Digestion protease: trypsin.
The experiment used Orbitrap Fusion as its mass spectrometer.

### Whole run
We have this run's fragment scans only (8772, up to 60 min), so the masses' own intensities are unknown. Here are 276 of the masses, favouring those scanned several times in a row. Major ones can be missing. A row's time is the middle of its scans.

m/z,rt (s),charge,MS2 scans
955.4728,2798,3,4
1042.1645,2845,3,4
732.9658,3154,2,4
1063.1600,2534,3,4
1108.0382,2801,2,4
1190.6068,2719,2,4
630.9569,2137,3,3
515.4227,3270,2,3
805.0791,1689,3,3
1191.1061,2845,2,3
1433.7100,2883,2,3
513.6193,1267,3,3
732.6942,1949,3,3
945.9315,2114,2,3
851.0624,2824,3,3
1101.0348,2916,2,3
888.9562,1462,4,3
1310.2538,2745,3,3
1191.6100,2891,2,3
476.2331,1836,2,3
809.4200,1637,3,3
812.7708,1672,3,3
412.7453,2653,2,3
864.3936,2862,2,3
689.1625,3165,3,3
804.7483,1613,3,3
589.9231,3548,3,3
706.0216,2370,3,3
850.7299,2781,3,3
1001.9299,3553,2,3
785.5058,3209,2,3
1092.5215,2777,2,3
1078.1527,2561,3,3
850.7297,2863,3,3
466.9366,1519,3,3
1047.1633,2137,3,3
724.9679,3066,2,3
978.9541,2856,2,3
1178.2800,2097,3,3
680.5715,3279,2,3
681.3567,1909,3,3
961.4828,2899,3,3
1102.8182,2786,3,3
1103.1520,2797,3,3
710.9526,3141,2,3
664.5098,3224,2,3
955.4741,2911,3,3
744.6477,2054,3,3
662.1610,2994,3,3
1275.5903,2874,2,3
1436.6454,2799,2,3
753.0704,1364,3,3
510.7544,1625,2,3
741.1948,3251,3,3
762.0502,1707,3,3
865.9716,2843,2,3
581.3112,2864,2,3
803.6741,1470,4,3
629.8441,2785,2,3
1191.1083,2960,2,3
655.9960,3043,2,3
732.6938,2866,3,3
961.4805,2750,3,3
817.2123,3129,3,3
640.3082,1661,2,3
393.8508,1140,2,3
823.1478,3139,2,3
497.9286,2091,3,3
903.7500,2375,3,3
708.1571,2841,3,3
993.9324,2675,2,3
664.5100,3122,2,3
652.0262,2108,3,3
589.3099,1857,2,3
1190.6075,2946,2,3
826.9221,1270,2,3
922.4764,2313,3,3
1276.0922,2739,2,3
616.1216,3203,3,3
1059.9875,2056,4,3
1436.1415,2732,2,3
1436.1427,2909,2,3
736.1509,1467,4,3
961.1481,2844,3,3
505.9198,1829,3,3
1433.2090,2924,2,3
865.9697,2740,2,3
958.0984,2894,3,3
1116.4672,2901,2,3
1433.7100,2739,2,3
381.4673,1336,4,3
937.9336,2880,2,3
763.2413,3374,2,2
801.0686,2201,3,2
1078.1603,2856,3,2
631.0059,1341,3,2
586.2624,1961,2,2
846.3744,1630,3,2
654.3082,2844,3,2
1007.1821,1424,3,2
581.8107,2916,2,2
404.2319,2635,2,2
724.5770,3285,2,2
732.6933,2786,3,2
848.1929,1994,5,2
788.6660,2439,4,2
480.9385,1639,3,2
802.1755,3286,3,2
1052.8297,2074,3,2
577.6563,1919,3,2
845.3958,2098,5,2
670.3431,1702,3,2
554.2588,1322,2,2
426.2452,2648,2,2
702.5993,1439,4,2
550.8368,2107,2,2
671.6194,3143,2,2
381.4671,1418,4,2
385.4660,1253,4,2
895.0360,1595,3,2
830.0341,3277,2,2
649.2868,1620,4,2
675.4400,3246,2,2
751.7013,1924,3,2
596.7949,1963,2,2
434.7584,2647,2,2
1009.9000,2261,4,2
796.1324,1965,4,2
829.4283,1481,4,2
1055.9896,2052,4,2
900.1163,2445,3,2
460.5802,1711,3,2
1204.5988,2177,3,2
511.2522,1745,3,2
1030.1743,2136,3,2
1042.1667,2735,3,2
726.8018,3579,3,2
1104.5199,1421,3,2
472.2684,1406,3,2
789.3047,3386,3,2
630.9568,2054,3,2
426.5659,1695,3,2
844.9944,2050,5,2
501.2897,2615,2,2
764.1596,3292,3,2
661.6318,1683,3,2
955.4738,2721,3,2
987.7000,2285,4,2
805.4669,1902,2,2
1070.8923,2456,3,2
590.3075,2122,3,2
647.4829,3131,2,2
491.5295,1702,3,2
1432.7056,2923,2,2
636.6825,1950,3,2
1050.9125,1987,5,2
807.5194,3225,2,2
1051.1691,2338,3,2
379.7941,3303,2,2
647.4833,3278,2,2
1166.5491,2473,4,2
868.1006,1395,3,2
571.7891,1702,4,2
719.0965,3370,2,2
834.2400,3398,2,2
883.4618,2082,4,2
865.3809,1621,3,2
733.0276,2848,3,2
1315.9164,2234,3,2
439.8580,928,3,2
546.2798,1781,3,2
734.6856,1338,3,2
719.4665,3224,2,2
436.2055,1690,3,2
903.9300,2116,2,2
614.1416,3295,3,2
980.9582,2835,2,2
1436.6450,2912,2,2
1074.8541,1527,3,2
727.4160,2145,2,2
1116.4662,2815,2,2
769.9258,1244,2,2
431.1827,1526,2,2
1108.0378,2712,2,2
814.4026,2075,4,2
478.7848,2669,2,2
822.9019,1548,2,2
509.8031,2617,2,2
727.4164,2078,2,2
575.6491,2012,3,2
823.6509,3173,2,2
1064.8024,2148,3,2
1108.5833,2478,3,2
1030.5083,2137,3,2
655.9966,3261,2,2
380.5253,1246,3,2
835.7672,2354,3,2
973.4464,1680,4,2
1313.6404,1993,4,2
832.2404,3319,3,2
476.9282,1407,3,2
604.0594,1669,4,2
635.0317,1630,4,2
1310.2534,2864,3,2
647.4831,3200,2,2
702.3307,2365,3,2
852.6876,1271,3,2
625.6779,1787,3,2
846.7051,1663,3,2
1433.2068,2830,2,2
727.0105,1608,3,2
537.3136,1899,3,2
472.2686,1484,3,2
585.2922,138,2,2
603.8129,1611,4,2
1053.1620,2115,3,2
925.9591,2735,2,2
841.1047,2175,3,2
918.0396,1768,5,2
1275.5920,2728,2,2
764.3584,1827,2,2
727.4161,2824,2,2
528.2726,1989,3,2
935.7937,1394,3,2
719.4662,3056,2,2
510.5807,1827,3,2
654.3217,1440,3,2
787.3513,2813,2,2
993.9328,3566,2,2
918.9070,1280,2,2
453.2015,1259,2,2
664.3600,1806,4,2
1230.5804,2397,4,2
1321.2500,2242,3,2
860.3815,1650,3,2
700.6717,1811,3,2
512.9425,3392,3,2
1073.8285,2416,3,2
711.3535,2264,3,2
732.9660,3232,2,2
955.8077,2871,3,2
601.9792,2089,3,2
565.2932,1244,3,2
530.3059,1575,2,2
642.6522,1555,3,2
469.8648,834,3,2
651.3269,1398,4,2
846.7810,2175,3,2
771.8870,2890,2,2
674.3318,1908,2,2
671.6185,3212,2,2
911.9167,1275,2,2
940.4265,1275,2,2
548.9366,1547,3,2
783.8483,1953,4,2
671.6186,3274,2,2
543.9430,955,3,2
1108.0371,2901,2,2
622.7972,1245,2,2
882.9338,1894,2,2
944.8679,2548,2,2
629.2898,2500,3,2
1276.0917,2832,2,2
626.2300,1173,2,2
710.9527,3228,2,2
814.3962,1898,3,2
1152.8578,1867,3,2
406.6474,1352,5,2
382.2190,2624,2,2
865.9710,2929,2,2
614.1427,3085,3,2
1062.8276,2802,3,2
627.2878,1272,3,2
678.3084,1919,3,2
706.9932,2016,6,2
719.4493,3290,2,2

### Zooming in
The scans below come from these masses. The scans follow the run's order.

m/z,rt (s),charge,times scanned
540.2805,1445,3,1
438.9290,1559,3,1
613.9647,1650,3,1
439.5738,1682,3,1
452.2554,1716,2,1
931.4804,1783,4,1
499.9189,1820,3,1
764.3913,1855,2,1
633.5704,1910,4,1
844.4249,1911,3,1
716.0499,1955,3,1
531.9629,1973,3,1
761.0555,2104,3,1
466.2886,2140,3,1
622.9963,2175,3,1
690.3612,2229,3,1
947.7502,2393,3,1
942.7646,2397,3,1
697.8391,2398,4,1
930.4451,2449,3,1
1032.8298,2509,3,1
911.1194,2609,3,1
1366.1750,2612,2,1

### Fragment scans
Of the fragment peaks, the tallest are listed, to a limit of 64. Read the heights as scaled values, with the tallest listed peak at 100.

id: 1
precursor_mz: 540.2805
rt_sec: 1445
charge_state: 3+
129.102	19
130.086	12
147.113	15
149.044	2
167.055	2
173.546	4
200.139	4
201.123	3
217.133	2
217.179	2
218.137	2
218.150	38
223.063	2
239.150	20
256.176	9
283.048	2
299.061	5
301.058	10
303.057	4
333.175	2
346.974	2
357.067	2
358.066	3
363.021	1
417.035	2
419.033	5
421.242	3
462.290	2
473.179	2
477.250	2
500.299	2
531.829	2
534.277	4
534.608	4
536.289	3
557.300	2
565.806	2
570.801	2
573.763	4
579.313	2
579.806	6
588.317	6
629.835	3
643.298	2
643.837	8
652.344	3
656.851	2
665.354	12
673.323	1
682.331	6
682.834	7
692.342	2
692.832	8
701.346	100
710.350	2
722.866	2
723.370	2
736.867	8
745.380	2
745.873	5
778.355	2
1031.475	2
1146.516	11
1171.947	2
Assigned peaks:
147.113: y1
218.150: y2
333.175: y3
778.355: y7
682.331: y12^2
256.176: b2
500.299: b4
421.242: b7^2
536.289: b9^2
579.806: b10^2
643.837: b11^2
701.346: b12^2
736.867: b13^2
129.102: y1-H2O
130.086: y1-NH3
200.139: y2-H2O
201.123: y2-NH3
673.323: y12-H2O^2
239.150: b2-NH3
477.250: b8-NH3^2
570.801: b10-H2O^2
692.342: b12-H2O^2
692.832: b12-NH3^2
534.277: parent-H2O^3
534.608: parent-NH3^3
682.834: y12^2 iso1
Putative IDs:
1. VRPFNARETSQDAK, very strong

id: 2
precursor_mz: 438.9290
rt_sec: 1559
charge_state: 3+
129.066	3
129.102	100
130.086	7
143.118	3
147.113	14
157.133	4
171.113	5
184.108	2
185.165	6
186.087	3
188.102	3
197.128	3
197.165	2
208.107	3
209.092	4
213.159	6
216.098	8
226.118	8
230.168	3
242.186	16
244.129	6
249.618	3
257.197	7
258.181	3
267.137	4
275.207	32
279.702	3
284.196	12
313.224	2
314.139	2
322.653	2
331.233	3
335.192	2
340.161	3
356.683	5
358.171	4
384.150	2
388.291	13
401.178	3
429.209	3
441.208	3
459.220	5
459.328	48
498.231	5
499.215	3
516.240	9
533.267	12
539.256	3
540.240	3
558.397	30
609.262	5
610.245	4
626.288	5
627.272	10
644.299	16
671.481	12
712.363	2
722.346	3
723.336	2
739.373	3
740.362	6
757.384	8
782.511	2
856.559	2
Assigned peaks:
147.113: y1
275.207: y2
388.291: y3
459.328: y4
230.168: y4^2
558.397: y5
279.702: y5^2
671.481: y6
856.559: y8
244.129: b2
358.171: b3
459.220: b4
516.240: b5
644.299: b6
322.653: b6^2
757.384: b7
129.102: y1-H2O
130.086: y1-NH3
257.197: y2-H2O
258.181: y2-NH3
782.511: y7-NH3
226.118: b2-H2O
340.161: b3-H2O
441.208: b4-H2O
498.231: b5-H2O
499.215: b5-NH3
249.618: b5-H2O^2
626.288: b6-H2O
627.272: b6-NH3
314.139: b6-NH3^2
739.373: b7-H2O
740.362: b7-NH3
143.118: internal VA-CO
171.113: internal VA
185.165: internal LV-CO
186.087: internal GQ
188.102: internal NT-CO
213.159: internal LV
216.098: internal NT
242.186: internal LK
284.196: internal LVA
313.224: internal ALK
401.178: internal NTGQ
Putative IDs:
1. DKNTGQLVALKK, very strong

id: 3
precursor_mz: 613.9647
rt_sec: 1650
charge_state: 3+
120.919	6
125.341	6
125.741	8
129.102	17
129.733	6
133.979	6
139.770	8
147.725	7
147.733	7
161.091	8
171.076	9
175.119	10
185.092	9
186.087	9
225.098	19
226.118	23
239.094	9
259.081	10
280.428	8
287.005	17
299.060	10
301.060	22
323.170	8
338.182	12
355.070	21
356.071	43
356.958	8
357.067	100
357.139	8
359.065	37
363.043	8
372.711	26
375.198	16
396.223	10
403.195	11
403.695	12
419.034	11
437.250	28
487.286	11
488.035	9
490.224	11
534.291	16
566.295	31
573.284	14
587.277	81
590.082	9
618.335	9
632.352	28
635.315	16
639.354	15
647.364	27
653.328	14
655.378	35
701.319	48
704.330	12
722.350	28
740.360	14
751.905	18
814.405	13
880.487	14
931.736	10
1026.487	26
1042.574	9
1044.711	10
Assigned peaks:
375.198: y3
490.224: y4
587.277: y5
701.319: y6
814.405: y7
225.098: b2
338.182: b3
437.250: b4
566.295: b5
653.328: b6
740.360: b7
1026.487: b10
129.102: y1-H2O
635.315: b6-H2O
722.350: b7-H2O
Putative IDs:
1. HSLVESSTGQINPDNNK, very strong

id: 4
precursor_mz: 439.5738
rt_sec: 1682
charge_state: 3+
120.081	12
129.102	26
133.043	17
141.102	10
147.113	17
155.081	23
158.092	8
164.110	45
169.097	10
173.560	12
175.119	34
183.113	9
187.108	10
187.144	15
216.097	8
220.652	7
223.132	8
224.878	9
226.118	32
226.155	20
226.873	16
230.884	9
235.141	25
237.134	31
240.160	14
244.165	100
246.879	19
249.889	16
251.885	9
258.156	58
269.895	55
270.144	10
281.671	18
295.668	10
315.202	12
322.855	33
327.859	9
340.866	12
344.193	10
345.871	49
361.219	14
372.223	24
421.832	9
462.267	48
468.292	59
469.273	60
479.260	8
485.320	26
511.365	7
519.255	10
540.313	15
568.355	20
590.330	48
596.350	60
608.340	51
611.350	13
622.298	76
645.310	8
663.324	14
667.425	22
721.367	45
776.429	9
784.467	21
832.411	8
Assigned peaks:
175.119: y1
361.219: y3
462.267: y4
622.298: y5
721.367: y6
258.156: b2
468.292: b4
596.350: b5
158.092: y1-NH3
344.193: y3-NH3
568.355: a5
133.043: Imm-C(cam)
Putative IDs:
1. RTPLQVC(+57.02)TSVR, very strong

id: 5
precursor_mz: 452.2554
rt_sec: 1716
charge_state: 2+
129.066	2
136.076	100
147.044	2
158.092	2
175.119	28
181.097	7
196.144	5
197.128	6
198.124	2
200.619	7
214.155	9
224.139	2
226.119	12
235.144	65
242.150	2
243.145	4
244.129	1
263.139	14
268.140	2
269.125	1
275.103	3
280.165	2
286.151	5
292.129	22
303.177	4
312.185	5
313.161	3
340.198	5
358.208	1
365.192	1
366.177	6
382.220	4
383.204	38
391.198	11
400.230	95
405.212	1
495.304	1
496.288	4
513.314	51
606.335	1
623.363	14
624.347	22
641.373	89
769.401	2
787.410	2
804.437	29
Assigned peaks:
175.119: y1
303.177: y2
400.230: y3
513.314: y4
641.373: y5
804.437: y6
263.139: b2
391.198: b3
158.092: y1-NH3
286.151: y2-NH3
382.220: y3-H2O
383.204: y3-NH3
495.304: y4-H2O
496.288: y4-NH3
624.347: y5-NH3
787.410: y6-NH3
235.144: a2
198.124: internal PQ-CO
214.155: internal QI-CO
226.119: internal PQ
242.150: internal QI
292.129: internal YQ
405.212: internal YQI
136.076: Imm-Y
Putative IDs:
1. VYQIPQR, very strong

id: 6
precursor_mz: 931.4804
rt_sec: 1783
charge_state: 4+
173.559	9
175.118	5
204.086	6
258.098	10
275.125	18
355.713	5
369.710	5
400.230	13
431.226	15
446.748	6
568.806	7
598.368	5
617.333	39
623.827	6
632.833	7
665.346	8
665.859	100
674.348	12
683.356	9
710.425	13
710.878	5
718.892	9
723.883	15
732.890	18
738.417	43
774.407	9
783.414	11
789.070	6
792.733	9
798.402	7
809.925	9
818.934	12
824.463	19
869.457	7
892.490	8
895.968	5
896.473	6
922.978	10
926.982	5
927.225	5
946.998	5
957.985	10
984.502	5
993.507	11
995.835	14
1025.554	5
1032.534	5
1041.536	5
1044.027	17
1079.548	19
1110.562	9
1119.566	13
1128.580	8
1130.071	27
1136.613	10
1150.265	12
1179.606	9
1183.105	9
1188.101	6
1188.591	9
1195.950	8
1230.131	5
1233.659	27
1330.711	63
Assigned peaks:
175.118: y1
400.230: y3
598.368: y5
824.463: y7
1136.613: y10
568.806: y10^2
1233.659: y11
617.333: y11^2
1330.711: y12
665.859: y12^2
957.985: y18^2
993.507: y19^2
1044.027: y20^2
1079.548: y21^2
1130.071: y22^2
1179.606: y23^2
1230.131: y24^2
995.835: y30^3
1150.265: y34^3
1195.950: y35^3
275.125: b2
431.226: b3
738.417: b6
369.710: b6^2
892.490: b8
446.748: b8^2
632.833: b12^2
683.356: b13^2
732.890: b14^2
783.414: b15^2
818.934: b16^2
869.457: b17^2
1041.536: b21^2
1128.580: b23^2
798.402: b24^3
984.502: y19-H2O^2
623.827: b12-H2O^2
674.348: b13-H2O^2
723.883: b14-H2O^2
774.407: b15-H2O^2
809.925: b16-H2O^2
895.968: b18-H2O^2
1032.534: b21-H2O^2
1188.101: b24-H2O^2
1188.591: b24-NH3^2
710.425: a6
926.982: parent-H2O^4
927.225: parent-NH3^4
896.473: b18-H2O^2 iso1
Putative IDs:
1. HHRPPIPGPSTSTVTATATTASSHPPPSQPEVVPQR, very strong

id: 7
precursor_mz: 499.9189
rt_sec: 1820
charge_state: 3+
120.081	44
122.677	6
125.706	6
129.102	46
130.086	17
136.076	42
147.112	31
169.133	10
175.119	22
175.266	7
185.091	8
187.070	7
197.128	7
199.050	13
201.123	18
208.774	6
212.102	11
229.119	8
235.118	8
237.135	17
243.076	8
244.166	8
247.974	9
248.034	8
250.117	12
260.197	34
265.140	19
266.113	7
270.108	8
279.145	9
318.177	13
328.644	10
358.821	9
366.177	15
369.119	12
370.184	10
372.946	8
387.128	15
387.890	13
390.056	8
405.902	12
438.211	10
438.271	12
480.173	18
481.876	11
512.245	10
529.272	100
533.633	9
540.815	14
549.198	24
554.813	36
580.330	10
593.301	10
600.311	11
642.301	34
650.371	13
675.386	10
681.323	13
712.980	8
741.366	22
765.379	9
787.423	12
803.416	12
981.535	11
Assigned peaks:
147.112: y1
318.177: y3
529.272: y5
265.140: y5^2
237.135: b2
438.211: b4
642.301: b6
741.366: b7
129.102: y1-H2O
130.086: y1-NH3
512.245: y5-NH3
120.081: Imm-F
Putative IDs:
1. VHSNFGVLDPNNGK, very strong

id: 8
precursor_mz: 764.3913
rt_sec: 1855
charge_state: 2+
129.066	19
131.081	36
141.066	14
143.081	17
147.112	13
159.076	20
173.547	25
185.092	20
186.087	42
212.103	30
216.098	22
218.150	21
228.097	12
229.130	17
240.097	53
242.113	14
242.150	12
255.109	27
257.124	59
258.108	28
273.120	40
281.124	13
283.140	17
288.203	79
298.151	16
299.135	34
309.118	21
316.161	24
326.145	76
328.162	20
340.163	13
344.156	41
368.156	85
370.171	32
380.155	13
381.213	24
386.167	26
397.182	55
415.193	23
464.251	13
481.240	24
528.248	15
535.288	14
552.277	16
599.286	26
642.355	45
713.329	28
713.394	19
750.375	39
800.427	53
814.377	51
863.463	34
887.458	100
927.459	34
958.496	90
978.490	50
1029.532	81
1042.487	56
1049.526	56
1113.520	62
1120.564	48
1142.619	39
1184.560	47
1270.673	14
Assigned peaks:
288.203: y2
642.355: y6
713.394: y7
800.427: y8
887.458: y9
958.496: y10
1029.532: y11
1142.619: y12
1270.673: y13
258.108: b2
386.167: b3
240.097: b2-H2O
368.156: b3-H2O
481.240: b4-H2O
552.277: b5-H2O
Putative IDs:
1. EQQLAASSAPAADLR, very strong

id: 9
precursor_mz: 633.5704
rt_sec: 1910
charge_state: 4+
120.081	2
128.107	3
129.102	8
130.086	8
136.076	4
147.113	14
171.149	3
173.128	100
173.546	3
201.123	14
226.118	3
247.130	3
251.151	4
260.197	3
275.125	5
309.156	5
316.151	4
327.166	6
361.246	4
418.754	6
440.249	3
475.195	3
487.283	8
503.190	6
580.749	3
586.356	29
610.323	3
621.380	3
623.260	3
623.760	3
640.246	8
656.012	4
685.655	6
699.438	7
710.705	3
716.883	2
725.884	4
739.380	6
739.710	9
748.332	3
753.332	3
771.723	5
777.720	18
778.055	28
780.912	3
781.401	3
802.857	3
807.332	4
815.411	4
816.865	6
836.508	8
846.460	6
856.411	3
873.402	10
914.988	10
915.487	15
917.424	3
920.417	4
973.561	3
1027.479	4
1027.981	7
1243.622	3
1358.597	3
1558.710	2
Assigned peaks:
147.113: y1
260.197: y2
361.246: y3
586.356: y5
699.438: y6
836.508: y7
418.754: y7^2
973.561: y8
487.283: y8^2
725.884: y12^2
846.460: y14^2
914.988: y15^2
610.323: y15^3
656.012: y16^3
739.380: y18^3
777.720: y19^3
815.411: y20^3
201.123: b2
316.151: b3
1558.710: b13
129.102: y1-H2O
130.086: y1-NH3
716.883: y12-H2O^2
780.912: y13-H2O^2
781.401: y13-NH3^2
173.128: a2
226.118: internal PQ
247.130: internal HH-CO
251.151: internal HL
275.125: internal HH
309.156: internal PQT-H2O
327.166: internal PQT
440.249: internal LPQT
503.190: internal DSYH
120.081: Imm-F
136.076: Imm-Y
739.710: y18^3 iso1
778.055: y19^3 iso1
915.487: y15^2 iso1
Putative IDs:
1. SLDSYHHLQC(+57.02)FGIHHLPQTIK, very strong

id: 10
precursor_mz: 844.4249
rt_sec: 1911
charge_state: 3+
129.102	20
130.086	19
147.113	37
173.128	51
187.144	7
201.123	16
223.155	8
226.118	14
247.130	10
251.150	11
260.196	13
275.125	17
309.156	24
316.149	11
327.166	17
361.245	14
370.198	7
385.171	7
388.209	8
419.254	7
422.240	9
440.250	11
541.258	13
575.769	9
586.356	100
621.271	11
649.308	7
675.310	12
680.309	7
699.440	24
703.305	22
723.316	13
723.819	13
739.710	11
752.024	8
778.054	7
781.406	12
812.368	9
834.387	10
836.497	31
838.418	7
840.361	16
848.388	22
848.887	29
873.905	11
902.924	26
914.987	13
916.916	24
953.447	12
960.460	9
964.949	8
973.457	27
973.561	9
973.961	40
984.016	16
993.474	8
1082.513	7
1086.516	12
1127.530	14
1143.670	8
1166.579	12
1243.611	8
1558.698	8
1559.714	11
Same neutral mass as scan 9, in a different charge state and at about the same time. The peaks in common include that scan's y1, y2, y3, y5, y6, y7, y8 and y15^2.
Assigned peaks:
147.113: y1
260.196: y2
361.245: y3
586.356: y5
699.440: y6
836.497: y7
973.561: y8
1143.670: y10
914.987: y15^2
201.123: b2
316.149: b3
703.305: b6
840.361: b7
953.447: b8
541.258: b9^2
621.271: b10^2
723.316: b12^2
1558.698: b13
848.388: b14^2
916.916: b15^2
973.457: b16^2
129.102: y1-H2O
130.086: y1-NH3
781.406: y13-NH3^2
385.171: b4-H2O
964.949: b16-NH3^2
1127.530: b19-H2O^2
173.128: a2
675.310: a6
812.368: a7
838.418: parent-H2O^3
223.155: internal HL-CO
226.118: internal PQ
247.130: internal HH-CO
251.150: internal HL
275.125: internal HH
309.156: internal PQT-H2O
327.166: internal PQT
388.209: internal HHL
440.250: internal LPQT
723.819: b12^2 iso1
848.887: b14^2 iso1
973.961: b16^2 iso1
1559.714: b13 iso1
Putative IDs:
1. SLDSYHHLQC(+57.02)FGIHHLPQTIK, very strong

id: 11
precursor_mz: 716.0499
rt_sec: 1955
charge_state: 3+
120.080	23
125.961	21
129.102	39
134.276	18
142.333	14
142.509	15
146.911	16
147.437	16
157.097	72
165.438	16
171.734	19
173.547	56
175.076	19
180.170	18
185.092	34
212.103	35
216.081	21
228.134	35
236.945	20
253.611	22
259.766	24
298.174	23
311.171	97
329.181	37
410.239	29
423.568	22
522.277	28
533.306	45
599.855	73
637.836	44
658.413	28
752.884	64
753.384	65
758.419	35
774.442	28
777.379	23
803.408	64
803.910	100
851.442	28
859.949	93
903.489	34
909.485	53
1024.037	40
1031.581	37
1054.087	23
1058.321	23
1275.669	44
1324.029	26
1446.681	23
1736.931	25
Assigned peaks:
533.306: y5
774.442: y7
903.489: y8
1031.581: y9
637.836: y12^2
752.884: y14^2
803.408: y15^2
859.949: y16^2
909.485: y17^2
1024.037: y20^2
157.097: b2
228.134: b3
329.181: b4
851.442: y16-NH3^2
311.171: b4-H2O
410.239: b5-H2O
129.102: a2
753.384: y14^2 iso1
803.910: y15^2 iso1
Putative IDs:
1. VGATVLTTEGGEKEQITSGLR, very strong

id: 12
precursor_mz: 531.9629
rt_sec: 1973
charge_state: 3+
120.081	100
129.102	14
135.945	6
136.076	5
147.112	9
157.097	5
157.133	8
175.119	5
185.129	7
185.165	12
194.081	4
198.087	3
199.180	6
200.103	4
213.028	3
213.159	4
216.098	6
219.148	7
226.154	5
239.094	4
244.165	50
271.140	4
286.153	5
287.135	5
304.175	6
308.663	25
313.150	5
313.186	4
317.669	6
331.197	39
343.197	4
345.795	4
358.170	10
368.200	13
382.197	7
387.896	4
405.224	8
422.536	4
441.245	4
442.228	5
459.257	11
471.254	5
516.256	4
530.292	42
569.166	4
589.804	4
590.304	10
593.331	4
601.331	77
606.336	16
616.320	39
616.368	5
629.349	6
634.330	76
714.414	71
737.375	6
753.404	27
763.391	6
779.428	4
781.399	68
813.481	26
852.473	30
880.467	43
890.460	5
Assigned peaks:
147.112: y1
244.165: y2
331.197: y3
459.257: y4
530.292: y5
601.331: y6
714.414: y7
813.481: y8
304.175: b2
405.224: b3
634.330: b5
317.669: b5^2
781.399: b6
880.467: b7
129.102: y1-H2O
226.154: y2-H2O
313.186: y3-H2O
157.097: y3-H2O^2
441.245: y4-H2O
442.228: y4-NH3
516.256: b4-NH3
616.320: b5-H2O
308.663: b5-H2O^2
763.391: b6-H2O
382.197: b6-H2O^2
606.336: a5
753.404: a6
852.473: a7
157.133: internal LA-CO
185.129: internal LA
185.165: internal VL-CO
198.087: internal QS-H2O
200.103: internal AQ
213.159: internal VL
216.098: internal QS
271.140: internal AAQ
287.135: internal AQS
313.150: internal QSP
358.170: internal AAQS
120.081: Imm-F
Putative IDs:
1. RFTQTFVLAAQSPK, very strong

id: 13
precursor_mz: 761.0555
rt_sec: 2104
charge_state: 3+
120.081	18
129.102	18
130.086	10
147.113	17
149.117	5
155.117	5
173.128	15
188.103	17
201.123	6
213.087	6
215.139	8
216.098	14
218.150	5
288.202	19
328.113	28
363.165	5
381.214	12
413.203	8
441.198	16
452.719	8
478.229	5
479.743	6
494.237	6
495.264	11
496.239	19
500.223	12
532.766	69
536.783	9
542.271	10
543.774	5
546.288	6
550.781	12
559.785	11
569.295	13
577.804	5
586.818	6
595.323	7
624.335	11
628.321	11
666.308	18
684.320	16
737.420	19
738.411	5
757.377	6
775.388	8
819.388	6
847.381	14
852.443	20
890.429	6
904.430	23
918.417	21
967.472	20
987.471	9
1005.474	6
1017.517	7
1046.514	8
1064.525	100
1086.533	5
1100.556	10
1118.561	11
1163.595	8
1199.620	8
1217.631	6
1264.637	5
Assigned peaks:
147.113: y1
218.150: y2
381.214: y3
496.239: y4
624.335: y5
737.420: y6
852.443: y7
967.472: y8
1064.525: y9
532.766: y9^2
1163.595: y10
1264.637: y11
216.098: b2
363.165: b3
500.223: b4
628.321: b5
775.388: b6
904.430: b7
452.719: b7^2
1017.517: b8
1118.561: b9
559.785: b9^2
1217.631: b10
129.102: y1-H2O
130.086: y1-NH3
201.123: y2-NH3
478.229: y4-H2O
1046.514: y9-H2O
757.377: b6-H2O
1100.556: b9-H2O
550.781: b9-H2O^2
1199.620: b10-H2O
188.103: a2
213.087: internal PD
215.139: internal IT
328.113: internal PDD
413.203: internal TVPD
441.198: internal PDDL
542.271: internal HKFE
569.295: internal PDDLK
684.320: internal PDDLKD
120.081: Imm-F
Putative IDs:
1. NTFHKFEITVPDDLKDYAK, very strong

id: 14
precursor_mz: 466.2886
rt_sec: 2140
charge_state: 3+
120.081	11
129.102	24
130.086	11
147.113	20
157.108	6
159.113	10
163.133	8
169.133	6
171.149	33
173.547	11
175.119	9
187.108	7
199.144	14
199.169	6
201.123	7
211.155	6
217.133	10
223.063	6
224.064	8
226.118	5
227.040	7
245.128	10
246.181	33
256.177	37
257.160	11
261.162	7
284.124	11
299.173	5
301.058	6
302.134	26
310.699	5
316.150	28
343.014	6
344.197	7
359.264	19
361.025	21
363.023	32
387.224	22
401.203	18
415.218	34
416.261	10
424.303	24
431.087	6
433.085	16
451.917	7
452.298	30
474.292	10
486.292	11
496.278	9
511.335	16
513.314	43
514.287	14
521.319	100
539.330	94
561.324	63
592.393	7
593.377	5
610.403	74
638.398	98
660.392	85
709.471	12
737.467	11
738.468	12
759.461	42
Assigned peaks:
147.113: y1
246.181: y2
359.264: y3
474.292: y4
561.324: y5
660.392: y6
759.461: y7
256.177: b2
452.298: b4
539.330: b5
638.398: b6
737.467: b7
129.102: y1-H2O
130.086: y1-NH3
120.081: b2-NH3^2
521.319: b5-H2O
261.162: b5-H2O^2
310.699: b6-H2O^2
424.303: a4
511.335: a5
610.403: a6
709.471: a7
159.113: internal VS-CO
171.149: internal VV-CO
187.108: internal VS
199.144: internal VV
284.124: internal VSD-H2O
302.134: internal VSD
316.150: internal SDI
401.203: internal VVSD
415.218: internal VSDI
Putative IDs:
1. RVPVSVVVSDIVK, very strong

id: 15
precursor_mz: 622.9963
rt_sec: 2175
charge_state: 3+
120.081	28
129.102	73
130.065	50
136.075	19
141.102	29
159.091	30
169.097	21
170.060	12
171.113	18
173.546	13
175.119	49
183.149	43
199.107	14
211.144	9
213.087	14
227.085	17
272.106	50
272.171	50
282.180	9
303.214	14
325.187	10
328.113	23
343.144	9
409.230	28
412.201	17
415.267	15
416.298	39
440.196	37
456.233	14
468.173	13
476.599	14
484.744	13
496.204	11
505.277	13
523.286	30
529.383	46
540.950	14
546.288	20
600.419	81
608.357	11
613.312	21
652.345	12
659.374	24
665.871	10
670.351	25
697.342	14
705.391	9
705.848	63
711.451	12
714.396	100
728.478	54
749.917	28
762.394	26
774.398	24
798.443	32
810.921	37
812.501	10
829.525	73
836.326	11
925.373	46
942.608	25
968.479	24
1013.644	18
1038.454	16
Assigned peaks:
175.119: y1
303.214: y2
416.298: y3
529.383: y4
600.419: y5
728.478: y6
829.525: y7
415.267: y7^2
942.608: y8
1013.644: y9
608.357: y11^2
665.871: y12^2
714.396: y13^2
749.917: y14^2
798.443: y15^2
272.106: b2
440.196: b4
925.373: b9
1038.454: b10
711.451: y6-NH3
812.501: y7-NH3
705.391: y13-H2O^2
836.326: b8-H2O
412.201: a4
141.102: internal PA-CO
169.097: internal PA
213.087: internal PD
328.113: internal PDD
496.204: internal PAPDD
Putative IDs:
1. C(+39.99)KPAPDDSALTQALLKR, moderate

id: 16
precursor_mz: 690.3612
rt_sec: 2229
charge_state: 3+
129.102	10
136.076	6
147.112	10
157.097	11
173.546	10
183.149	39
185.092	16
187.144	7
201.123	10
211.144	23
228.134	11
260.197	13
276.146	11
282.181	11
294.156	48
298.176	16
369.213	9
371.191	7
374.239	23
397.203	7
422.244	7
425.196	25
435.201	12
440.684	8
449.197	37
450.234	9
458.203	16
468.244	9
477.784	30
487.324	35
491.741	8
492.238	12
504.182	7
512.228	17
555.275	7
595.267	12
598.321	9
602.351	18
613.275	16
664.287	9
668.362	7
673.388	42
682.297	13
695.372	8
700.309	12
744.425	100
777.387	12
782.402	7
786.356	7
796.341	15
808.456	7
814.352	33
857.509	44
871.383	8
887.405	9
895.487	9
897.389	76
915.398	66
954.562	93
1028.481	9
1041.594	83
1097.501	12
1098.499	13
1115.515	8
Assigned peaks:
147.112: y1
260.197: y2
374.239: y3
487.324: y4
602.351: y5
673.388: y6
744.425: y7
857.509: y8
954.562: y9
477.784: y9^2
1041.594: y10
157.097: b2
294.156: b3
425.196: b4
512.228: b5
613.275: b6
700.309: b7
814.352: b8
915.398: b9
458.203: b9^2
1028.481: b10
1115.515: b11
276.146: b3-H2O
595.267: b6-H2O
682.297: b7-H2O
796.341: b8-H2O
897.389: b9-H2O
449.197: b9-H2O^2
1097.501: b11-H2O
129.102: a2
397.203: a4
786.356: a8
887.405: a9
183.149: internal PL-CO
185.092: internal SP
201.123: internal IS
211.144: internal PL
228.134: internal LN
282.181: internal PLA
298.176: internal ISP
369.213: internal SPLA
371.191: internal LAAD
468.244: internal PLAAD
1098.499: b11-H2O iso1
Putative IDs:
1. GVHMSTSNTISPLAADLNLK, very strong

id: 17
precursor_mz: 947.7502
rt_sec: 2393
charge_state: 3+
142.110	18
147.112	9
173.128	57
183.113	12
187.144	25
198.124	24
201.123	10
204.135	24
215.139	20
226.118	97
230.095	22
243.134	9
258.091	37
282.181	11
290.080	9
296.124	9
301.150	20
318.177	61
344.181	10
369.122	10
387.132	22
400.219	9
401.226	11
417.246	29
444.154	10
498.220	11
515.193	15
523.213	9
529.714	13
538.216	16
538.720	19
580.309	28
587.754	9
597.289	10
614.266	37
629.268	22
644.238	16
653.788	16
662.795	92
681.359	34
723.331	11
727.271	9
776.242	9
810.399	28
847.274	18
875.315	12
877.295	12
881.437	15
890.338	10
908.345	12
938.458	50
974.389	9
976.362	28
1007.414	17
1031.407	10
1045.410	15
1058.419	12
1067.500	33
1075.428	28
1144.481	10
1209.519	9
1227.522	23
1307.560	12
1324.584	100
Assigned peaks:
147.112: y1
204.135: y2
318.177: y3
417.246: y4
580.309: y5
681.359: y6
810.399: y7
881.437: y8
938.458: y9
1067.500: y10
1227.522: y11
614.266: y11^2
1324.584: y12
662.795: y12^2
201.123: b2
877.295: b8
976.362: b9
1075.428: b10
301.150: y3-NH3
400.219: y4-NH3
1209.519: y11-H2O
1307.560: y12-NH3
653.788: y12-H2O^2
183.113: b2-H2O
173.128: a2
187.144: internal TL-CO
198.124: internal PQ-CO
215.139: internal TL
226.118: internal PQ
230.095: internal PC(+57.02)-CO
243.134: internal LE
258.091: internal PC(+57.02)
290.080: internal C(+57.02)E
344.181: internal TLE
369.122: internal EPC(+57.02)-H2O
387.132: internal EPC(+57.02)
444.154: internal PC(+57.02)EG
515.193: internal PC(+57.02)EGA
644.238: internal PC(+57.02)EGAE
Putative IDs:
1. SIPQPDGEVVVTLEPC(+57.02)EGAETYVNGK and an iron(III) ion in place of three protons (+52.911 Da), position not fixed by the fragments, strong

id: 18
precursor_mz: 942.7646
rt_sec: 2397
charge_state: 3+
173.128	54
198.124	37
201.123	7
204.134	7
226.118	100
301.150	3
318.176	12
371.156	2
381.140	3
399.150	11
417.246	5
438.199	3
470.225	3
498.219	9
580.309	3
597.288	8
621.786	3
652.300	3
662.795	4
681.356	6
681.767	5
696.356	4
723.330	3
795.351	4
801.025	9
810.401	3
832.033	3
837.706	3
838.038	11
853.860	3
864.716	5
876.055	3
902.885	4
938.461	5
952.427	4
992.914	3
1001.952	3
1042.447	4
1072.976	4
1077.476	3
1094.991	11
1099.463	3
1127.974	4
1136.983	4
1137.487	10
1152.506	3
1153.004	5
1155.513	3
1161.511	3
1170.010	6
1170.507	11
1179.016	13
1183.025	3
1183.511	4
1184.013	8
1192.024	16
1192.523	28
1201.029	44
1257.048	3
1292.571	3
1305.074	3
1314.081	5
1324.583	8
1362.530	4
Against scan 17, this peptide measures about 14.96 Da lighter. The peaks in common include scan 17's y3, y4, y5, y6, y7, y9, y12 and y12^2.
Assigned peaks:
204.134: y2
318.176: y3
417.246: y4
580.309: y5
681.356: y6
810.401: y7
938.461: y9
1324.583: y12
662.795: y12^2
902.885: y16^2
952.427: y17^2
1001.952: y18^2
1094.991: y20^2
1152.506: y21^2
1201.029: y22^2
876.055: y24^3
201.123: b2
301.150: y3-NH3
1192.024: y22-H2O^2
1192.523: y22-NH3^2
1305.074: y24-NH3^2
173.128: a2
198.124: internal PQ-CO
226.118: internal PQ
399.150: internal PDGE
438.199: internal PQPD
498.219: internal PDGEV
597.288: internal PDGEVV
1153.004: y21^2 iso1
Putative IDs:
1. SIPQPDGEVVVTLEPC(+57.02)EGAETYVNGK with a calcium ion in place of two protons (+37.947 Da); the site is not settled, strong

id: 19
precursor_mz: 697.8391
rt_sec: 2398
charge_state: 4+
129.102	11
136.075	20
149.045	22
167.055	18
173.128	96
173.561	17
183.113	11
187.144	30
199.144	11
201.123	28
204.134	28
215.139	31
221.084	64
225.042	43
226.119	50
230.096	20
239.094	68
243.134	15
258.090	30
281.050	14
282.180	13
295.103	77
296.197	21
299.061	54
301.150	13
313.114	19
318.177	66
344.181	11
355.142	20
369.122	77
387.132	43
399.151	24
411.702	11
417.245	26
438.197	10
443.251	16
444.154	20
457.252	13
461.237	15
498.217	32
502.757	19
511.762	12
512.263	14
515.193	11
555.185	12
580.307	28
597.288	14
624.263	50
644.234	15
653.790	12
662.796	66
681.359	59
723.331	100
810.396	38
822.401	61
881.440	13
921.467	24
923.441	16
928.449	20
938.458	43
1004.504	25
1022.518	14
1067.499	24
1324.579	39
Relative to scan 18, this peptide measures about 37.94 Da lighter. Recurring here: that scan's y3, y4, y5, y6, y7, y9, y12 and y12^2.
Assigned peaks:
204.134: y2
318.177: y3
417.245: y4
580.307: y5
681.359: y6
810.396: y7
881.440: y8
938.458: y9
1067.499: y10
1324.579: y12
662.796: y12^2
201.123: b2
923.441: b9
1022.518: b10
129.102: y1-H2O
301.150: y3-NH3
653.790: y12-H2O^2
183.113: b2-H2O
1004.504: b10-H2O
173.128: a2
344.181: internal TLE
369.122: internal EPC(+57.02)-H2O
387.132: internal EPC(+57.02)
399.151: internal PDGE
438.197: internal PQPD
443.251: internal VTLE
444.154: internal PC(+57.02)EG
498.217: internal PDGEV
515.193: internal PC(+57.02)EGA
597.288: internal PDGEVV
624.263: internal PQPDGE
644.234: internal PC(+57.02)EGAE
136.075: Imm-Y
Putative IDs:
1. SIPQPDGEVVVTLEPC(+57.02)EGAETYVNGK, very strong

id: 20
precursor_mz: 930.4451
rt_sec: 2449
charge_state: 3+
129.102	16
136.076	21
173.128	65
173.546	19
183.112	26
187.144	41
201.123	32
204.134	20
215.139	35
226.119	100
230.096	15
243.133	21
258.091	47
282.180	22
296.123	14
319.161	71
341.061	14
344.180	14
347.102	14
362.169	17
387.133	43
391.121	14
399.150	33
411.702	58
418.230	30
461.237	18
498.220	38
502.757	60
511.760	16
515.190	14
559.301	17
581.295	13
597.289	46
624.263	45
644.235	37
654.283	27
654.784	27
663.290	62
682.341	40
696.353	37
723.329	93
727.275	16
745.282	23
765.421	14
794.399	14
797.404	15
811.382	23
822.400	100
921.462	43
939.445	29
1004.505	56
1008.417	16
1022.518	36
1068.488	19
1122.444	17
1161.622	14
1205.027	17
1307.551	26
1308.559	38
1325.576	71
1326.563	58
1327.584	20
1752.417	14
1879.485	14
Against scan 19, this peptide measures about 0.99 Da heavier. Recurring here: scan 19's b2, b10 and y2. Shifted by that mass: scan 19's y3 to 319.161, y4 to 418.230, y5 to 581.295, y6 to 682.341, y7 to 811.382.
Assigned peaks:
204.134: y2
319.161: y3
418.230: y4
581.295: y5
682.341: y6
811.382: y7
939.445: y9
1068.488: y10
1325.576: y12
663.290: y12^2
201.123: b2
1022.518: b10
129.102: y1-H2O
1307.551: y12-H2O
1308.559: y12-NH3
654.283: y12-H2O^2
654.784: y12-NH3^2
183.112: b2-H2O
1004.505: b10-H2O
173.128: a2
344.180: internal TLE
347.102: internal C(+57.02)EG
387.133: internal EPC(+57.02)
399.150: internal PDGE
498.220: internal PDGEV
515.190: internal PC(+57.02)EGA
597.289: internal PDGEVV
624.263: internal PQPDGE
644.235: internal PC(+57.02)EGAE
136.076: Imm-Y
Putative IDs:
1. SIPQPDGEVVVTLEPC(+57.02)EGAETYVN(+0.98)GK, strong

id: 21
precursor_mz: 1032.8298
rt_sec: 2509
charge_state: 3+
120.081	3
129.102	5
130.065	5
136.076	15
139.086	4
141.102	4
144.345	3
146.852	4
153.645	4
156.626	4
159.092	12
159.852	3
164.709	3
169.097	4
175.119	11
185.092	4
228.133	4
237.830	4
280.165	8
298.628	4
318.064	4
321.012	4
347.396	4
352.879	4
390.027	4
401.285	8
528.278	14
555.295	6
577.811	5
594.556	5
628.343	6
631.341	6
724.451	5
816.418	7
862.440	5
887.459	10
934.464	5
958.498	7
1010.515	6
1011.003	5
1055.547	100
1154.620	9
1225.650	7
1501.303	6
Assigned peaks:
175.119: y1
401.285: y3
631.341: y5
816.418: y7
887.459: y8
958.498: y9
1055.547: y10
528.278: y10^2
1154.620: y11
577.811: y11^2
1225.650: y12
228.133: b2
862.440: b7
141.102: internal PA-CO
169.097: internal PA
185.092: internal PS
555.295: internal PSIWA
136.076: Imm-Y
159.092: Imm-W
Putative IDs:
1. INDKYEVC(+57.02)DSYPSIWAVPAAANDDLLR at M+1, strong

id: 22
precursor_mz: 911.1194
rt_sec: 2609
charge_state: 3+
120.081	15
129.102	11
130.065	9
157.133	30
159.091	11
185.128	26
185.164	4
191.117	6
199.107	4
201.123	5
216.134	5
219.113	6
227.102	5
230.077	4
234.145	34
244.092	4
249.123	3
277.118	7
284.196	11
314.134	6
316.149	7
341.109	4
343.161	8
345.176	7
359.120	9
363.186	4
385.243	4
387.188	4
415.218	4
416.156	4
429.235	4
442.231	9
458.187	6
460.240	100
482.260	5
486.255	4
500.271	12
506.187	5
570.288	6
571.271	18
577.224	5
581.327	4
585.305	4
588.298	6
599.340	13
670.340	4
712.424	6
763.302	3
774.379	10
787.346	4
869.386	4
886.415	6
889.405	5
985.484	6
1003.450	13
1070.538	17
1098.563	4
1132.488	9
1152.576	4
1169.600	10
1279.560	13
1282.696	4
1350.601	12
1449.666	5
Assigned peaks:
234.145: y2
363.186: y3
460.240: y4
588.298: y5
774.379: y6
889.405: y7
1003.450: y8
1132.488: y9
1279.560: y10
1350.601: y11
1449.666: y12
185.128: b2
284.196: b3
385.243: b4
500.271: b5
599.340: b6
712.424: b7
1070.538: b10
1169.600: b11
1282.696: b12
129.102: y1-H2O
216.134: y2-H2O
345.176: y3-H2O
442.231: y4-H2O
570.288: y5-H2O
571.271: y5-NH3
482.260: b5-H2O
581.327: b6-H2O
1152.576: b11-NH3
157.133: a2
191.117: internal AF-CO
199.107: internal PE-CO
201.123: internal VT
219.113: internal AF
227.102: internal PE
230.077: internal DN
244.092: internal NE
249.123: internal FE-CO
277.118: internal FE
314.134: internal PES
316.149: internal VTD
341.109: internal DNE-H2O
343.161: internal LDN
359.120: internal DNE
415.218: internal VTDV
416.156: internal NDW
429.235: internal IVTD
458.187: internal DNEV
506.187: internal FEND
120.081: Imm-F
159.091: Imm-W
Putative IDs:
1. AIVTDVLDNEVLVAFENDWQPESK, very strong

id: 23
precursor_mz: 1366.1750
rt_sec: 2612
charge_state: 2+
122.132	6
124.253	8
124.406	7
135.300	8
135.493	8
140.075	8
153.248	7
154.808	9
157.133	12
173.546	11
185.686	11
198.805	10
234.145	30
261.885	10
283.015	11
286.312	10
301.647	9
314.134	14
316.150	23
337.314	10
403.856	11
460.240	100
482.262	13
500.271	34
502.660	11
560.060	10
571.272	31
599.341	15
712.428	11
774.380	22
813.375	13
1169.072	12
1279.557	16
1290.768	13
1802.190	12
Same neutral mass as scan 22, at another charge and at about the same time. Recurring here: scan 22's b5, b6, b7, y2, y4, y6 and y10.
Assigned peaks:
234.145: y2
460.240: y4
774.380: y6
1279.557: y10
500.271: b5
599.341: b6
712.428: b7
571.272: y5-NH3
482.262: b5-H2O
157.133: a2
314.134: internal PES
316.150: internal VTD
Putative IDs:
1. AIVTDVLDNEVLVAFENDWQPESK, strong

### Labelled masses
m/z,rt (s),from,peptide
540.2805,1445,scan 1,VRPFNARETSQDAK
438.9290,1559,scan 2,DKNTGQLVALKK
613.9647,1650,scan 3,HSLVESSTGQINPDNNK
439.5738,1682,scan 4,RTPLQVC(+57.02)TSVR
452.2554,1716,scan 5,VYQIPQR
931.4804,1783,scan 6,HHRPPIPGPSTSTVTATATTASSHPPPSQPEVVPQR
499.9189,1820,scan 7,VHSNFGVLDPNNGK
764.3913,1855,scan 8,EQQLAASSAPAADLR
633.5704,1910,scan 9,SLDSYHHLQC(+57.02)FGIHHLPQTIK
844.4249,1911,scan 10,SLDSYHHLQC(+57.02)FGIHHLPQTIK
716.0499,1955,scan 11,VGATVLTTEGGEKEQITSGLR
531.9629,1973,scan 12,RFTQTFVLAAQSPK
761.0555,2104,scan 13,NTFHKFEITVPDDLKDYAK
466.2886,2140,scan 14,RVPVSVVVSDIVK
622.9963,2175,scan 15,C(+39.99)KPAPDDSALTQALLKR (uncertain)
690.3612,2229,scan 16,GVHMSTSNTISPLAADLNLK
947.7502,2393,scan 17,SIPQPDGEVVVTLEPC(+57.02)EGAETYVNGK with an iron(III) ion in place of three protons (+52.911 Da) (unlocalised)
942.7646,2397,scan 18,"SIPQPDGEVVVTLEPC(+57.02)EGAETYVNGK plus a calcium ion in place of two protons (+37.947 Da), site not determined"
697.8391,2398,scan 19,SIPQPDGEVVVTLEPC(+57.02)EGAETYVNGK
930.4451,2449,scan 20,SIPQPDGEVVVTLEPC(+57.02)EGAETYVN(+0.98)GK
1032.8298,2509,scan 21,INDKYEVC(+57.02)DSYPSIWAVPAAANDDLLR at M+1
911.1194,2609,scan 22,AIVTDVLDNEVLVAFENDWQPESK
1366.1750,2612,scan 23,AIVTDVLDNEVLVAFENDWQPESK